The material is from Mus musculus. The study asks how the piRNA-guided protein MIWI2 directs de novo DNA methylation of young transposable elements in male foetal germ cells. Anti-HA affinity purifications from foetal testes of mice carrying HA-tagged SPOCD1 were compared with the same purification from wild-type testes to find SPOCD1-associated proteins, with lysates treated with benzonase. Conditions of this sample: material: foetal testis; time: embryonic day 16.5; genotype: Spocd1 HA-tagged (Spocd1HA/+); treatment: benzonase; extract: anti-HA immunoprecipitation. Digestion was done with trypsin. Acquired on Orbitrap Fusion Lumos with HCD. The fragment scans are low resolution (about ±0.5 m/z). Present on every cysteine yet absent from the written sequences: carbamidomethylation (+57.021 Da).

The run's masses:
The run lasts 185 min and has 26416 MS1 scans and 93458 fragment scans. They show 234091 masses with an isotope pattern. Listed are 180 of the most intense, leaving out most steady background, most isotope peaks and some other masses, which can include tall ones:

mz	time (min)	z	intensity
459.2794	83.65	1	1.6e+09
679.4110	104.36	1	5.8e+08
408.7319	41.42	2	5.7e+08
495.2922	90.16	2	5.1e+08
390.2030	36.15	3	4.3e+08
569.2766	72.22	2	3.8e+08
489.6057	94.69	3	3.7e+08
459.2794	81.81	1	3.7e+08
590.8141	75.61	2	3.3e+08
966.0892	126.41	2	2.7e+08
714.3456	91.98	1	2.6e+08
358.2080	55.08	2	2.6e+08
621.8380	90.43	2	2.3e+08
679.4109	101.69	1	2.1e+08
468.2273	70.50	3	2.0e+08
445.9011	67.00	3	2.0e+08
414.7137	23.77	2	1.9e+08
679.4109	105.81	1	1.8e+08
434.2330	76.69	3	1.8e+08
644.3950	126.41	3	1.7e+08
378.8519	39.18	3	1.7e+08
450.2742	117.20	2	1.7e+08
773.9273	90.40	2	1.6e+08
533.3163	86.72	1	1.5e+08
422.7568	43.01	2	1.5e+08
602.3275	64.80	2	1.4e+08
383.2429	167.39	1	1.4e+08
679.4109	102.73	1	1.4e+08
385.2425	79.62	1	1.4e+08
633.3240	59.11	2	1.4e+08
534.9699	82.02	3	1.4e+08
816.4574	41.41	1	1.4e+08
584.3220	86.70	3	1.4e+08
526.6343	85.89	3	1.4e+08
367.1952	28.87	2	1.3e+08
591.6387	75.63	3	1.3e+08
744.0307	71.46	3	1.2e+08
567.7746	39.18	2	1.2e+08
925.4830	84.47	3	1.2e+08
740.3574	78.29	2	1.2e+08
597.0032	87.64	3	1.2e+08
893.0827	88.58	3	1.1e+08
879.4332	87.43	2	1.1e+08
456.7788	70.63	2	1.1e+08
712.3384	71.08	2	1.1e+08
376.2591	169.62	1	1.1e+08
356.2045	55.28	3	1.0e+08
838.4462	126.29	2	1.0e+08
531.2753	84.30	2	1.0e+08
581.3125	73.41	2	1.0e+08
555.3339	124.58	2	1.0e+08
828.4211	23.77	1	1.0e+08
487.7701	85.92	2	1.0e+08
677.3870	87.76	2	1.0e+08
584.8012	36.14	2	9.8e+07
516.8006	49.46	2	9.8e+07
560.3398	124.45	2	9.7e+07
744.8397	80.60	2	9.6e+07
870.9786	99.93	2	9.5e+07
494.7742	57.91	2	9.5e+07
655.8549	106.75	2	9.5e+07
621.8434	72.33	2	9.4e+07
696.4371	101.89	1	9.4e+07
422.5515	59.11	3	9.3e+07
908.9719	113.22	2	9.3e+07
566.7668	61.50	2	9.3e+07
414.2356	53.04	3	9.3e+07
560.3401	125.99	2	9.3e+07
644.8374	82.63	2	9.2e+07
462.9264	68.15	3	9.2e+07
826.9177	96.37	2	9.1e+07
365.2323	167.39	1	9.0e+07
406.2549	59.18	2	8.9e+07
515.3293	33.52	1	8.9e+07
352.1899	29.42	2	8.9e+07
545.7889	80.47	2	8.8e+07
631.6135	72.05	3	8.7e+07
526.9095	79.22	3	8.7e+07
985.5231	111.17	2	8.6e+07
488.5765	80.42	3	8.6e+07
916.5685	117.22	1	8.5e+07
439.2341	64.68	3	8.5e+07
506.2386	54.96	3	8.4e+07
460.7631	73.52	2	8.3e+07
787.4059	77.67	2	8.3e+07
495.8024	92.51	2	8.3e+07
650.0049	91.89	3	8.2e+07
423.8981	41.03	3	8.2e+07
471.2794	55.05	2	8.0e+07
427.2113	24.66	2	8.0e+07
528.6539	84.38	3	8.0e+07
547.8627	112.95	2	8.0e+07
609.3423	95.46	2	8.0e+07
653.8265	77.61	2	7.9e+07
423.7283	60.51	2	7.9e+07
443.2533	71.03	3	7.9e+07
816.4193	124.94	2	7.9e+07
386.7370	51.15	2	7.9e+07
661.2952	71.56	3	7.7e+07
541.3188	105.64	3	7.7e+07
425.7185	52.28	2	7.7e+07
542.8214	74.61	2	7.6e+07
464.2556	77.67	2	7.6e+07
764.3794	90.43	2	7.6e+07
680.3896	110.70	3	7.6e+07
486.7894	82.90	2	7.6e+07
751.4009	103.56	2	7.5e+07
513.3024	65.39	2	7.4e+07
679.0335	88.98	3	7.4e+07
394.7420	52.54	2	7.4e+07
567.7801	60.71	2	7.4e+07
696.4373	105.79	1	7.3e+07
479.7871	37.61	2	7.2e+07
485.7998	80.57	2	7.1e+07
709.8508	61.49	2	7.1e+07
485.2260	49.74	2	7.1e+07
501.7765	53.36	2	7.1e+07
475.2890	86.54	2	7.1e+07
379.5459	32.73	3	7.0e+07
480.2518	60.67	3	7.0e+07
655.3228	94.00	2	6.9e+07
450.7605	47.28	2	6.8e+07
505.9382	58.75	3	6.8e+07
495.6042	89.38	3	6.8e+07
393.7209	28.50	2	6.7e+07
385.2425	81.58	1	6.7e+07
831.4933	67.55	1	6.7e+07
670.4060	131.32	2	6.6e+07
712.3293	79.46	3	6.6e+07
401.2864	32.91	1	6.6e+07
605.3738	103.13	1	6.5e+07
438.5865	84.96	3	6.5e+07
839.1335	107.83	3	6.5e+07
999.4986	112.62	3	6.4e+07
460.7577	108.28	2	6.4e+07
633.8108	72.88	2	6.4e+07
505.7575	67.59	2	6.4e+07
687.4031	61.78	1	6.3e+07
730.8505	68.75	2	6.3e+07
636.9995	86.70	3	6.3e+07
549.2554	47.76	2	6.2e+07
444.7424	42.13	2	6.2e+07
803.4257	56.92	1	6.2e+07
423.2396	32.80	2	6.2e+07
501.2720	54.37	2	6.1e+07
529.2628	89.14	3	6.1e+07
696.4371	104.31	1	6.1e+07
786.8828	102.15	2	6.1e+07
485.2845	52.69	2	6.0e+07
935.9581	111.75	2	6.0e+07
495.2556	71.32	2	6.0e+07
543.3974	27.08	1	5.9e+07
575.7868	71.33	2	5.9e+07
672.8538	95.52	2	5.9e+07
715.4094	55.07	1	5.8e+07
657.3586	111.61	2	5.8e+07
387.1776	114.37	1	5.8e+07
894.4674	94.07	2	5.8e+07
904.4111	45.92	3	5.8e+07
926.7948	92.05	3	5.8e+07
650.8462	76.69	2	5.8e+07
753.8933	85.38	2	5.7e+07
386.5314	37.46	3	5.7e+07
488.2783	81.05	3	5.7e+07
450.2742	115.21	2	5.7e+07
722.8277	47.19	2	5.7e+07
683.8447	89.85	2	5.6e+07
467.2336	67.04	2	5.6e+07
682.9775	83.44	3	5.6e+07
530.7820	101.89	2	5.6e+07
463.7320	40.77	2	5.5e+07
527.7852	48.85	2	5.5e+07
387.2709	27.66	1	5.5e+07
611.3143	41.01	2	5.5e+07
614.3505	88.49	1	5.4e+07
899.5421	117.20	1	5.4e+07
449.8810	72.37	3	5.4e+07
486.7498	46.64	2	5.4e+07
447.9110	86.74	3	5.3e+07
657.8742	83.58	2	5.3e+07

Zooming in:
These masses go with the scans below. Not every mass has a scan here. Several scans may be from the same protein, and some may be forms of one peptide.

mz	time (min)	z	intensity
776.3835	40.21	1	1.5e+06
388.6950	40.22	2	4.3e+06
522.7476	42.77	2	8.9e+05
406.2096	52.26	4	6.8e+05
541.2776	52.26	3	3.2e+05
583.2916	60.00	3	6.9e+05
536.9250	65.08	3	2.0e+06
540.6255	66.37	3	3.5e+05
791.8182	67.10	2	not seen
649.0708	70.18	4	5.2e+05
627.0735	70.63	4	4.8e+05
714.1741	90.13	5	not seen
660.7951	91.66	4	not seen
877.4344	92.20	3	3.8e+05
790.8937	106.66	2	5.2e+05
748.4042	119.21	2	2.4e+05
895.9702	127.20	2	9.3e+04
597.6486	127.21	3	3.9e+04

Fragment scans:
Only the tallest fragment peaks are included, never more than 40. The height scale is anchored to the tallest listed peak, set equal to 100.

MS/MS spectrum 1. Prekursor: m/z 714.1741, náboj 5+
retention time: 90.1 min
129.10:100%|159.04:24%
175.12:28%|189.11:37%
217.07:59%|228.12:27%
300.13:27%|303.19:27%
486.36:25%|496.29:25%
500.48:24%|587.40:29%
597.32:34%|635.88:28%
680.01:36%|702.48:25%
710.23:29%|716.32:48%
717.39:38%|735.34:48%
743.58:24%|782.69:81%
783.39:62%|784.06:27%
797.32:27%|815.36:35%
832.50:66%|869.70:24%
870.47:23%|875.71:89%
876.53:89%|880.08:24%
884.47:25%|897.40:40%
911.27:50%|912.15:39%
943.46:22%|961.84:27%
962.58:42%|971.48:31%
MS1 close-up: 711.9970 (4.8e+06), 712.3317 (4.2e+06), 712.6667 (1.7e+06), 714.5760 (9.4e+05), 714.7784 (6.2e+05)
Peak identities:
y1 +R: 175.12
y4 +AHL: 496.29
y5 +T: 597.32
y7 +SL: 797.32
y8 +S: 884.47
y9 +S: 971.48
y9²⁺: 486.36
y11²⁺ +TT: 587.40
y13²⁺ +NA: 680.01
b2 +VK: 228.12
b8: 897.40
b23³⁺: 832.50
Match: VKPEEENAVLKFPEQAGTLQNATTSSSLTAHLR
Confidence: 90%
From: Anaphase-promoting complex subunit 1 (Anapc1, P53995)

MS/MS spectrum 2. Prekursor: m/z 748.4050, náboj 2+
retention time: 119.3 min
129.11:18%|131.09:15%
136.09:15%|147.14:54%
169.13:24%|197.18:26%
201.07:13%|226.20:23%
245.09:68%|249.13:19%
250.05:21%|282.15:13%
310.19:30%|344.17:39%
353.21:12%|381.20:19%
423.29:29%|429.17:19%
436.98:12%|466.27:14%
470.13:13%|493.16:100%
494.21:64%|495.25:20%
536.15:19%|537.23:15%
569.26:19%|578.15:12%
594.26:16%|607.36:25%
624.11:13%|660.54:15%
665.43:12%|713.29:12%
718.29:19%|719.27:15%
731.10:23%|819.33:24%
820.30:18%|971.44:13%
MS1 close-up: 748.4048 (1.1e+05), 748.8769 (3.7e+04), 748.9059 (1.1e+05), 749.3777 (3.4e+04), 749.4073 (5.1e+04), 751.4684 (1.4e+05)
Peak identities:
y2 +VM: 249.13
y4 +PM(+15.99): 493.16
y6 +PQ: 718.29
b3 +LAP: 282.15
b4 +V: 381.20
b6 +LL: 607.36
a4: 353.21
a5: 466.27
Match: LAPVLLGNPQPM(+15.99)VM
Confidence: 99%
From: Anaphase-promoting complex subunit 1 (Anapc1, P53995)

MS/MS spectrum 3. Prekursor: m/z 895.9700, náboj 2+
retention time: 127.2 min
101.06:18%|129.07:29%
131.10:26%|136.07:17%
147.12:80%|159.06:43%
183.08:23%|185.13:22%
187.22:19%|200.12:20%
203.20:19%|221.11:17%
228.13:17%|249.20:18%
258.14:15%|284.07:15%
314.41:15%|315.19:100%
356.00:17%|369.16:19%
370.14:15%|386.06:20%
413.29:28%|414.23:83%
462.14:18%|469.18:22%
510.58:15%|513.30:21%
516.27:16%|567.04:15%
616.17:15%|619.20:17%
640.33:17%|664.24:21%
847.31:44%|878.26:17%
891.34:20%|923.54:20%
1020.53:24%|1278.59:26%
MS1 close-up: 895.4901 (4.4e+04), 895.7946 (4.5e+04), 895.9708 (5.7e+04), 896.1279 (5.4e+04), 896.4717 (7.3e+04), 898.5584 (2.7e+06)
Peak identities:
y1 +K: 147.12
y4 +QLQ: 516.27
y7 +LFF: 923.54
y10 +PEE: 1278.59
y10²⁺: 640.33
b2 +DA: 187.22
b3 +Q: 315.19
b4 +V: 414.23
b5 +V: 513.30
y2-NH3: 258.14
a2: 159.06
Match: DAQVVPEELFFQLQK
Confidence: 99%
From: Extracellular matrix organizing protein FRAS1 (Fras1, Q80T14)

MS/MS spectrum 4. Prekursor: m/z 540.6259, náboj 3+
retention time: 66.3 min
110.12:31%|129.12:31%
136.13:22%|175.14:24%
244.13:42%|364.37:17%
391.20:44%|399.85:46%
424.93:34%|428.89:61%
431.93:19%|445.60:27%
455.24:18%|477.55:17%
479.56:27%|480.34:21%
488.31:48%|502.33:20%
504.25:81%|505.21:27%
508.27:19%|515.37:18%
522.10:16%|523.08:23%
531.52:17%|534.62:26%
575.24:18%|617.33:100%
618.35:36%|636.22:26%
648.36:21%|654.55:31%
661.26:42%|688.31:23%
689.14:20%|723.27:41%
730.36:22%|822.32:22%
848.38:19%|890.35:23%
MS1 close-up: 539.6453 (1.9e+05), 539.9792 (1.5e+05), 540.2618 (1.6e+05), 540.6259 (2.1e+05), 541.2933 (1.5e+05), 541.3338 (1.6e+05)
Peak identities:
y1 +R: 175.14
y3 +SE: 391.20
y4 +L: 504.25
y5 +L: 617.33
y6 +I: 730.36
y11³⁺: 455.24
b4: 515.37
b6²⁺ +PD: 364.37
b7 +Y: 890.35
b7²⁺: 445.60
b8²⁺ +I: 502.33
b12²⁺: 723.27
precursor-H2O³⁺: 534.62
immonium Y: 136.13
y4 iso1: 505.21
y5 iso1: 618.35
Match: KEKEPDYILLSER
Confidence: 99%
From: Double-stranded RNA-binding protein Staufen homolog 2 (Stau2, Q8CJ67)

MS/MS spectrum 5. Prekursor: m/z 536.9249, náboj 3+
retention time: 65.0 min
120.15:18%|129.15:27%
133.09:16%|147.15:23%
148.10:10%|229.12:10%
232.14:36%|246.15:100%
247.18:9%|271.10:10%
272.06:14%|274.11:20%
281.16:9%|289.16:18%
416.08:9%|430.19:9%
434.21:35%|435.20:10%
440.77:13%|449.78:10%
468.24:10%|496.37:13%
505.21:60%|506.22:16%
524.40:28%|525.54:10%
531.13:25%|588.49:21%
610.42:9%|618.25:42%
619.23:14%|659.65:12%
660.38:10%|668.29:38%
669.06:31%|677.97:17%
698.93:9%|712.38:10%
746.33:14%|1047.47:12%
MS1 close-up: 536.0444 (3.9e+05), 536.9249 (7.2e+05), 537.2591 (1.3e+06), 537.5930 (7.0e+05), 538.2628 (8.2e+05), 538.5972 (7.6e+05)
Peak identities:
y2 +GR: 232.14
y4 +SD: 434.21
y5 +A: 505.21
y6 +L: 618.25
y7 +Q: 746.33
y10 +PGF: 1047.47
y10²⁺: 524.40
y12²⁺ +CK: 668.29
b2 +CI: 274.11
b8²⁺: 496.37
a1: 133.09
a2: 246.15
b3-H2O or y4-H2O: 416.08
y11²⁺ or b10²⁺: 588.49
precursor-H2O³⁺: 531.13
immonium F: 120.15
y4 iso1: 435.20
y5 iso1: 506.22
y6 iso1: 619.23
Match: CICKPGFQLASDGR
Confidence: 99%
From: Fibrillin-1 (Fbn1, Q61554)

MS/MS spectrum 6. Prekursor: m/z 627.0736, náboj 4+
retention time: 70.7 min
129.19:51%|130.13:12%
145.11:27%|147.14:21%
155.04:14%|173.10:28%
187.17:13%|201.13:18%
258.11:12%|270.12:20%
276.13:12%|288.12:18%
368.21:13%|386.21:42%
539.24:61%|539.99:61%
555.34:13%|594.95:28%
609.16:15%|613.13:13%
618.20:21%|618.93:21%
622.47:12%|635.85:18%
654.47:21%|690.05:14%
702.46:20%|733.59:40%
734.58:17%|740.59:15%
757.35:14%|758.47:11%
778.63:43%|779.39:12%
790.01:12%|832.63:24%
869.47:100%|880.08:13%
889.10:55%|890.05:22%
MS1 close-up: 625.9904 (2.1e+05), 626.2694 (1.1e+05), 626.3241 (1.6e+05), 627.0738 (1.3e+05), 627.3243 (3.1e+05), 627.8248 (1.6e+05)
Peak identities:
y1 +K: 147.14
y2 +E: 276.13
y9²⁺: 539.24
y11²⁺ +TE: 654.47
y12²⁺ +A: 690.05
y14²⁺ +LS: 790.01
y16²⁺ +PT: 889.10
y17³⁺ +K: 635.85
y21³⁺: 778.63
b2 +AT: 173.10
b3 +D: 288.12
y1-H2O: 129.19
y2-H2O: 258.11
y16-H2O²⁺: 880.08
b2-H2O: 155.04
b3-H2O: 270.12
a2: 145.11
y13²⁺ or y6: 733.59
Match: ATDLSLKPTLSATEPCSTKVEEK
Confidence: 99%
From: Remodeling and spacing factor 1 (Rsf1, E9PWW9)

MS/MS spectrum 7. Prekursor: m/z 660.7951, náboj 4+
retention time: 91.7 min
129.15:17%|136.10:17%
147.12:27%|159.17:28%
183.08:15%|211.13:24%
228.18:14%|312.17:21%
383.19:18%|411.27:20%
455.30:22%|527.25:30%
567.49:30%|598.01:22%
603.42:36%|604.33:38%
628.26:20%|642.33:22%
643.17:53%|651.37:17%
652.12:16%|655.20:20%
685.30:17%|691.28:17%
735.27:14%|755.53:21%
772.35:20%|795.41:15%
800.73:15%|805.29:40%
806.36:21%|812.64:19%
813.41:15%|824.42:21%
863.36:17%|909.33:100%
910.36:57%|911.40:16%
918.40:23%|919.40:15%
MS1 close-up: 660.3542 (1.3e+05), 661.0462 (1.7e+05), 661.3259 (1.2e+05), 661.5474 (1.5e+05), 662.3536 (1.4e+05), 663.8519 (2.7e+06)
Peak identities:
y2 +HR: 312.17
y4 +EY: 604.33
y5 +S: 691.28
y7 +LN: 918.40
y9²⁺ +YL: 598.01
y11²⁺ +WE: 755.53
b2 +AR: 228.18
b5 +PSD: 527.25
b6 +T: 628.26
b7 +G: 685.30
b8 +S: 772.35
b2-NH3: 211.13
b16-H2O²⁺: 909.33
y6 or b14²⁺: 805.29
immonium Y: 136.10
immonium W: 159.17
y7 iso1: 919.40
Match: ARPSDTGSDEDWEYLLNSEYHR
Confidence: 99%
From: Anaphase-promoting complex subunit 1 (Anapc1, P53995)

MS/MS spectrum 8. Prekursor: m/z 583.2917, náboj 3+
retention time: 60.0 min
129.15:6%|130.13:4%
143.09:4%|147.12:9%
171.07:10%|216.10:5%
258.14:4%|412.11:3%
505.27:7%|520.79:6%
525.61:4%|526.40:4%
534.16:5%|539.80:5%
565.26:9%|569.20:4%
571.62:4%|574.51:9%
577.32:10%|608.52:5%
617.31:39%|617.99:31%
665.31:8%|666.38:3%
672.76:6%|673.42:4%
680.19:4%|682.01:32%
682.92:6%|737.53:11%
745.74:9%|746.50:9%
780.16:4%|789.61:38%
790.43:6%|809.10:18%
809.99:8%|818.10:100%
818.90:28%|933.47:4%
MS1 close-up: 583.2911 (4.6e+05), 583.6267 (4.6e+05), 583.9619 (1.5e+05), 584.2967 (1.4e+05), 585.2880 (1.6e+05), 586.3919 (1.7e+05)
Peak identities:
y1 +K: 147.12
y6: 665.31
y11²⁺: 617.31
y12²⁺ +E: 682.01
y13²⁺ +Q: 745.74
y14²⁺ +S: 789.61
y15²⁺ +G: 818.10
b2 +LG: 171.07
b3 +S: 258.14
y1-H2O: 129.15
y12-H2O²⁺: 672.76
y15-H2O²⁺: 809.10
a2: 143.09
precursor-H2O³⁺: 577.32
y6 iso1: 666.38
Match: LGSQEPERADFGSNIK
Confidence: 99%
From: Remodeling and spacing factor 1 (Rsf1, E9PWW9)

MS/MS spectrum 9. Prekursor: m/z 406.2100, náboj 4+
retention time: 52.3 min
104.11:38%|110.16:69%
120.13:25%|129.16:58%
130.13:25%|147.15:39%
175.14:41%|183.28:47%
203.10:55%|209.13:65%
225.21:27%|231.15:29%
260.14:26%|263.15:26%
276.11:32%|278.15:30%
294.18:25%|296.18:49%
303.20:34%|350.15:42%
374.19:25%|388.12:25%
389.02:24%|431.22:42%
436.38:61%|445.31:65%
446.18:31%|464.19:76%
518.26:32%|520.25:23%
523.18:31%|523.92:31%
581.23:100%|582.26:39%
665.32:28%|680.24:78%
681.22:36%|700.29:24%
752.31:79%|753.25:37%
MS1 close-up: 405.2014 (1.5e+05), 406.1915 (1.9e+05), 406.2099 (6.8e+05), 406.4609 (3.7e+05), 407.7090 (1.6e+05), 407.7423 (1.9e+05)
Peak identities:
y1 +R: 175.14
y2 +Q: 303.20
y3 +A: 374.19
y4 +G: 431.22
y5 +S: 518.26
y6 +F: 665.32
y7 +S: 752.31
y8²⁺ +H: 445.31
y10²⁺ +GV: 523.18
b2 +AH: 209.13
b3 +S: 296.18
b5 +PA: 464.19
b3-H2O: 278.15
immonium H: 110.16
immonium F: 120.13
y7 iso1: 753.25
Match: AHSPALGVHSFSGAQR
Confidence: 99%
From: Anaphase-promoting complex subunit 1 (Anapc1, P53995)

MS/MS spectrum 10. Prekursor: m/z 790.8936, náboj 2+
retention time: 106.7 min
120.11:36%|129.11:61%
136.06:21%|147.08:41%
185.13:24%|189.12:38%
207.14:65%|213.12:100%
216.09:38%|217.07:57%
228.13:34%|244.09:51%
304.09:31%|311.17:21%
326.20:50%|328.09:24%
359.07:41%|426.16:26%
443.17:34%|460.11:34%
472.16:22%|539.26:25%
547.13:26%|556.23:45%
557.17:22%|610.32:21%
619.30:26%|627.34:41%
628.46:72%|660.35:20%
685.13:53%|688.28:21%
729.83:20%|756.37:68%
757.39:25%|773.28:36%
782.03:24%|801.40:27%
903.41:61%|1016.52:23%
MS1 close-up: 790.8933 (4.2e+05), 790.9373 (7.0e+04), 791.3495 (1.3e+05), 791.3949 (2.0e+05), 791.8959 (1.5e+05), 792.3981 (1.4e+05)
Peak identities:
y2 +TS: 207.14
b2 +SK: 216.09
b4 +LN: 443.17
b5 +L: 556.23
b6 +A: 627.34
b7 +E: 756.37
b8 +F: 903.41
b9 +L: 1016.52
y5-H2O: 547.13
b3-H2O: 311.17
b4-NH3: 426.16
b5-NH3: 539.26
b6-NH3: 610.32
precursor-H2O²⁺: 782.03
immonium F: 120.11
b5 iso1: 557.17
b7 iso1: 757.39
Match: SKLNLAEFLNEDTS
Confidence: 99%
From: Non-SMC condensin I complex, subunit G (Ncapg, E9PWG6)

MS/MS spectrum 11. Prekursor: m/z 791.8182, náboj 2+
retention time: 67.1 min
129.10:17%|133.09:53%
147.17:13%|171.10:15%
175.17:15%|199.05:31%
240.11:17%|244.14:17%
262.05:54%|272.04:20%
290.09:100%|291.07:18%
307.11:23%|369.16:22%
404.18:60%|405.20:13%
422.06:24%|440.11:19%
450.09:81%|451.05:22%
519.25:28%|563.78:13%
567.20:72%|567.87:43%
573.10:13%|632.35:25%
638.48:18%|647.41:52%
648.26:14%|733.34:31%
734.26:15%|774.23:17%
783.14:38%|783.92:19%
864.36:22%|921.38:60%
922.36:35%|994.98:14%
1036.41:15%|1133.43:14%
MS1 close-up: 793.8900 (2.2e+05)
Peak identities:
y1 +R: 175.17
y4 +ATG: 404.18
y5 +D: 519.25
y6 +L: 632.35
y7 +T: 733.34
y8 +M: 864.36
y9 +G: 921.38
y10 +N(+0.98): 1036.41
y11 +P: 1133.43
y11²⁺: 567.20
y12²⁺ +C: 647.41
b2 +CE: 290.09
b3 +C: 450.09
y12-H2O²⁺: 638.48
b2-H2O: 272.04
a1: 133.09
a2: 262.05
a3: 422.06
precursor-H2O²⁺: 783.14
y4 iso1: 405.20
b3 iso1: 451.05
y7 iso1: 734.26
y9 iso1: 922.36
Match: CECPN(+0.98)GMTLDATGR
Confidence: 25%
From: Fibrillin-1 (Fbn1, Q61554), if the peptide is right

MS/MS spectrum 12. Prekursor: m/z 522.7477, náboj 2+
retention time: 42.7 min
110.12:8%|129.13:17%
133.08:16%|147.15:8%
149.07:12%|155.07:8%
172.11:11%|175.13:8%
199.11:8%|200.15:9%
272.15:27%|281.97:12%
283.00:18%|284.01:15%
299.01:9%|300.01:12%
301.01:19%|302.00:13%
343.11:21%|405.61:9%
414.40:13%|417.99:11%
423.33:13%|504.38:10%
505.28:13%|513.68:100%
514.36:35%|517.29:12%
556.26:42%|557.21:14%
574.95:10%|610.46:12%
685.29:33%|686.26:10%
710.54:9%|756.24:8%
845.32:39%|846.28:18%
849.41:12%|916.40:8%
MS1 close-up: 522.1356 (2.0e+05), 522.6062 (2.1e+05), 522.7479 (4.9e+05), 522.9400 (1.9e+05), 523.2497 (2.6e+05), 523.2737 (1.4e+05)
Peak identities:
y1 +R: 175.13
y2 +P: 272.15
y5 +GNL: 556.26
y6 +E: 685.29
y7 +C: 845.32
y7²⁺: 423.33
y8 +A: 916.40
b2 +QA: 200.15
b7-NH3: 756.24
a2: 172.11
b3-NH3 or y6²⁺: 343.11
precursor-H2O²⁺: 513.68
y5 iso1: 557.21
y6 iso1: 686.26
y7 iso1: 846.28
Match: QACEGNLPR
Confidence: 99%
From: Anaphase-promoting complex subunit 1 (Anapc1, P53995)

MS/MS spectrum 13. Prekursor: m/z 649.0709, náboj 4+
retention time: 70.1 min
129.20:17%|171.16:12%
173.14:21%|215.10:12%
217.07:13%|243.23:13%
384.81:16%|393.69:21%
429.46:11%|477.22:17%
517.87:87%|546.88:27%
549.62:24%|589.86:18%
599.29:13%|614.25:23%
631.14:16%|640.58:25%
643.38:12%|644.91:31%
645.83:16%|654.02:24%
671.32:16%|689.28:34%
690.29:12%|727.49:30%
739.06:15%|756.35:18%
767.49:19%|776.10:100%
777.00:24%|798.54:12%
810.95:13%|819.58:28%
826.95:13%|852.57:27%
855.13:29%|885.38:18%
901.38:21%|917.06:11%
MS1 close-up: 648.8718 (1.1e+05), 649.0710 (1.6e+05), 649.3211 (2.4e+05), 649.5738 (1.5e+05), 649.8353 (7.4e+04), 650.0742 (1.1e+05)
Peak identities:
y4: 477.22
y5 +H: 614.25
y8 +SSI: 901.38
y10²⁺ +NY: 589.86
y13²⁺ +PFQ: 776.10
y13³⁺: 517.87
y14²⁺ +S: 819.58
y14³⁺: 546.88
y15²⁺ +A: 855.13
y22³⁺: 798.54
b7: 689.28
b8²⁺ +P: 393.69
b9 +V: 885.38
b7-H2O: 671.32
b15-H2O²⁺: 756.35
a2: 173.14
y12²⁺ or y6: 727.49
b7 iso1: 690.29
Match: SLSKGESPVASPFQNYSSIHSQSR
Confidence: 99%
From: Anaphase-promoting complex subunit 1 (Anapc1, P53995)

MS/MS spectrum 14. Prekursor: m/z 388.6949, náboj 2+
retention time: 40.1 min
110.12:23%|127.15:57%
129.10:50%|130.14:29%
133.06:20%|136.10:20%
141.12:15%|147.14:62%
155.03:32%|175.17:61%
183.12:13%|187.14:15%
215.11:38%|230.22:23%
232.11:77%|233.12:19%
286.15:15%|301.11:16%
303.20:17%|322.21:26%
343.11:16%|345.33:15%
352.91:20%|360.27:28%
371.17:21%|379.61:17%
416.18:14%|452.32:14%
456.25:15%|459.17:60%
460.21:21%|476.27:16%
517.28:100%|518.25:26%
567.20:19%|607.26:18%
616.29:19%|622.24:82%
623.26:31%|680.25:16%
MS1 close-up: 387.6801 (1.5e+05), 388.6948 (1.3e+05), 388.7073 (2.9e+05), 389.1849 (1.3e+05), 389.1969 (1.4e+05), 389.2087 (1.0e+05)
Peak identities:
y1 +R: 175.17
y6: 616.29
a1: 133.06
b2 or y2: 232.11
b3-NH3 or y3-NH3: 343.11
y3 or b3: 360.27
precursor-H2O²⁺: 379.61
Match: CAKGQGR
Confidence: 90%
From: Extracellular matrix organizing protein FRAS1 (Fras1, Q80T14)

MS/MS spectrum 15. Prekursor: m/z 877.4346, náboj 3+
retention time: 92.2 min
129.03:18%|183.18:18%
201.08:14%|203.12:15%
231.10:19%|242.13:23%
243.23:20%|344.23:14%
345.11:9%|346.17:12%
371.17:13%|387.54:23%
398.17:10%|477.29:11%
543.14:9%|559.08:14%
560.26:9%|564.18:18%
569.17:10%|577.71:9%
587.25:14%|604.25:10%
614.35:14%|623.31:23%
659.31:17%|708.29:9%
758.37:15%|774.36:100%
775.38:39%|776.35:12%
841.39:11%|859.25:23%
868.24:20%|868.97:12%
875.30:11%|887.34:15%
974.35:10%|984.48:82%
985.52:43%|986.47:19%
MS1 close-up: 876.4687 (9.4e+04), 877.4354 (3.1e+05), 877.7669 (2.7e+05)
Peak identities:
y4: 346.17
y5 +M: 477.29
y6 +S: 564.18
y8 +PL: 774.36
y9 +L: 887.34
y10 +P: 984.48
b2 +GA: 129.03
b3 +L: 242.13
b4 +E: 371.17
b6 +SE: 587.25
b9 +KSG: 859.25
b12²⁺ +PCE: 623.31
b14²⁺ +VA: 708.29
y2-NH3: 201.08
y7-H2O: 659.31
b6-H2O: 569.17
b9-H2O: 841.39
y8 iso1: 775.38
y10 iso1: 985.52
Match: GALESEKSGPCEVAETPLPLSMAGAK selected as M+1
Confidence: 99%
From: Remodeling and spacing factor 1 (Rsf1, E9PWW9)

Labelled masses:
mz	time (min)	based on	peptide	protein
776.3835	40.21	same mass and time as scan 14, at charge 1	CAKGQGR	Fras1
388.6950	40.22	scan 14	CAKGQGR	Fras1
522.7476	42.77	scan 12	QACEGNLPR	Anapc1
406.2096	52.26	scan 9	AHSPALGVHSFSGAQR	Anapc1
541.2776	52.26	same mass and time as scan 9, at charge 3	AHSPALGVHSFSGAQR	Anapc1
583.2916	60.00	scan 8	LGSQEPERADFGSNIK	Rsf1
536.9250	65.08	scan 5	CICKPGFQLASDGR	Fbn1
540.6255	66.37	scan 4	KEKEPDYILLSER	Stau2
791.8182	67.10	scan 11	CECPN(+0.98)GMTLDATGR (only a guess)	Fbn1, if the peptide is right
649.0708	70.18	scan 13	SLSKGESPVASPFQNYSSIHSQSR	Anapc1
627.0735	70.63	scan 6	ATDLSLKPTLSATEPCSTKVEEK	Rsf1
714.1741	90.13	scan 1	VKPEEENAVLKFPEQAGTLQNATTSSSLTAHLR	Anapc1
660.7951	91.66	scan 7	ARPSDTGSDEDWEYLLNSEYHR	Anapc1
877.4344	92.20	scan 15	GALESEKSGPCEVAETPLPLSMAGAK selected as M+1	Rsf1
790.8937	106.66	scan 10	SKLNLAEFLNEDTS	Ncapg
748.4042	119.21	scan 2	LAPVLLGNPQPM(+15.99)VM	Anapc1
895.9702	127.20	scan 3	DAQVVPEELFFQLQK	Fras1
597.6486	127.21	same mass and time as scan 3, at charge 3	DAQVVPEELFFQLQK	Fras1

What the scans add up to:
- Scans 1, 2, 7, 9, 12 and 13: 6 peptides of Anaphase-promoting complex subunit 1 (Anapc1, P53995). These scans cover residues 274-330, 353-368, 696-717, 986-994 and 1931-1944 of its 1944 residues.
- Scans 3 and 14: 2 peptides of Extracellular matrix organizing protein FRAS1 (Fras1, Q80T14). These scans cover residues 260-266 and 1624-1638 of its 4010 residues.
- Scans 6, 8 and 15: 3 peptides of Remodeling and spacing factor 1 (Rsf1, E9PWW9). These scans cover residues 348-363, 551-573 and 617-642 of its 1441 residues.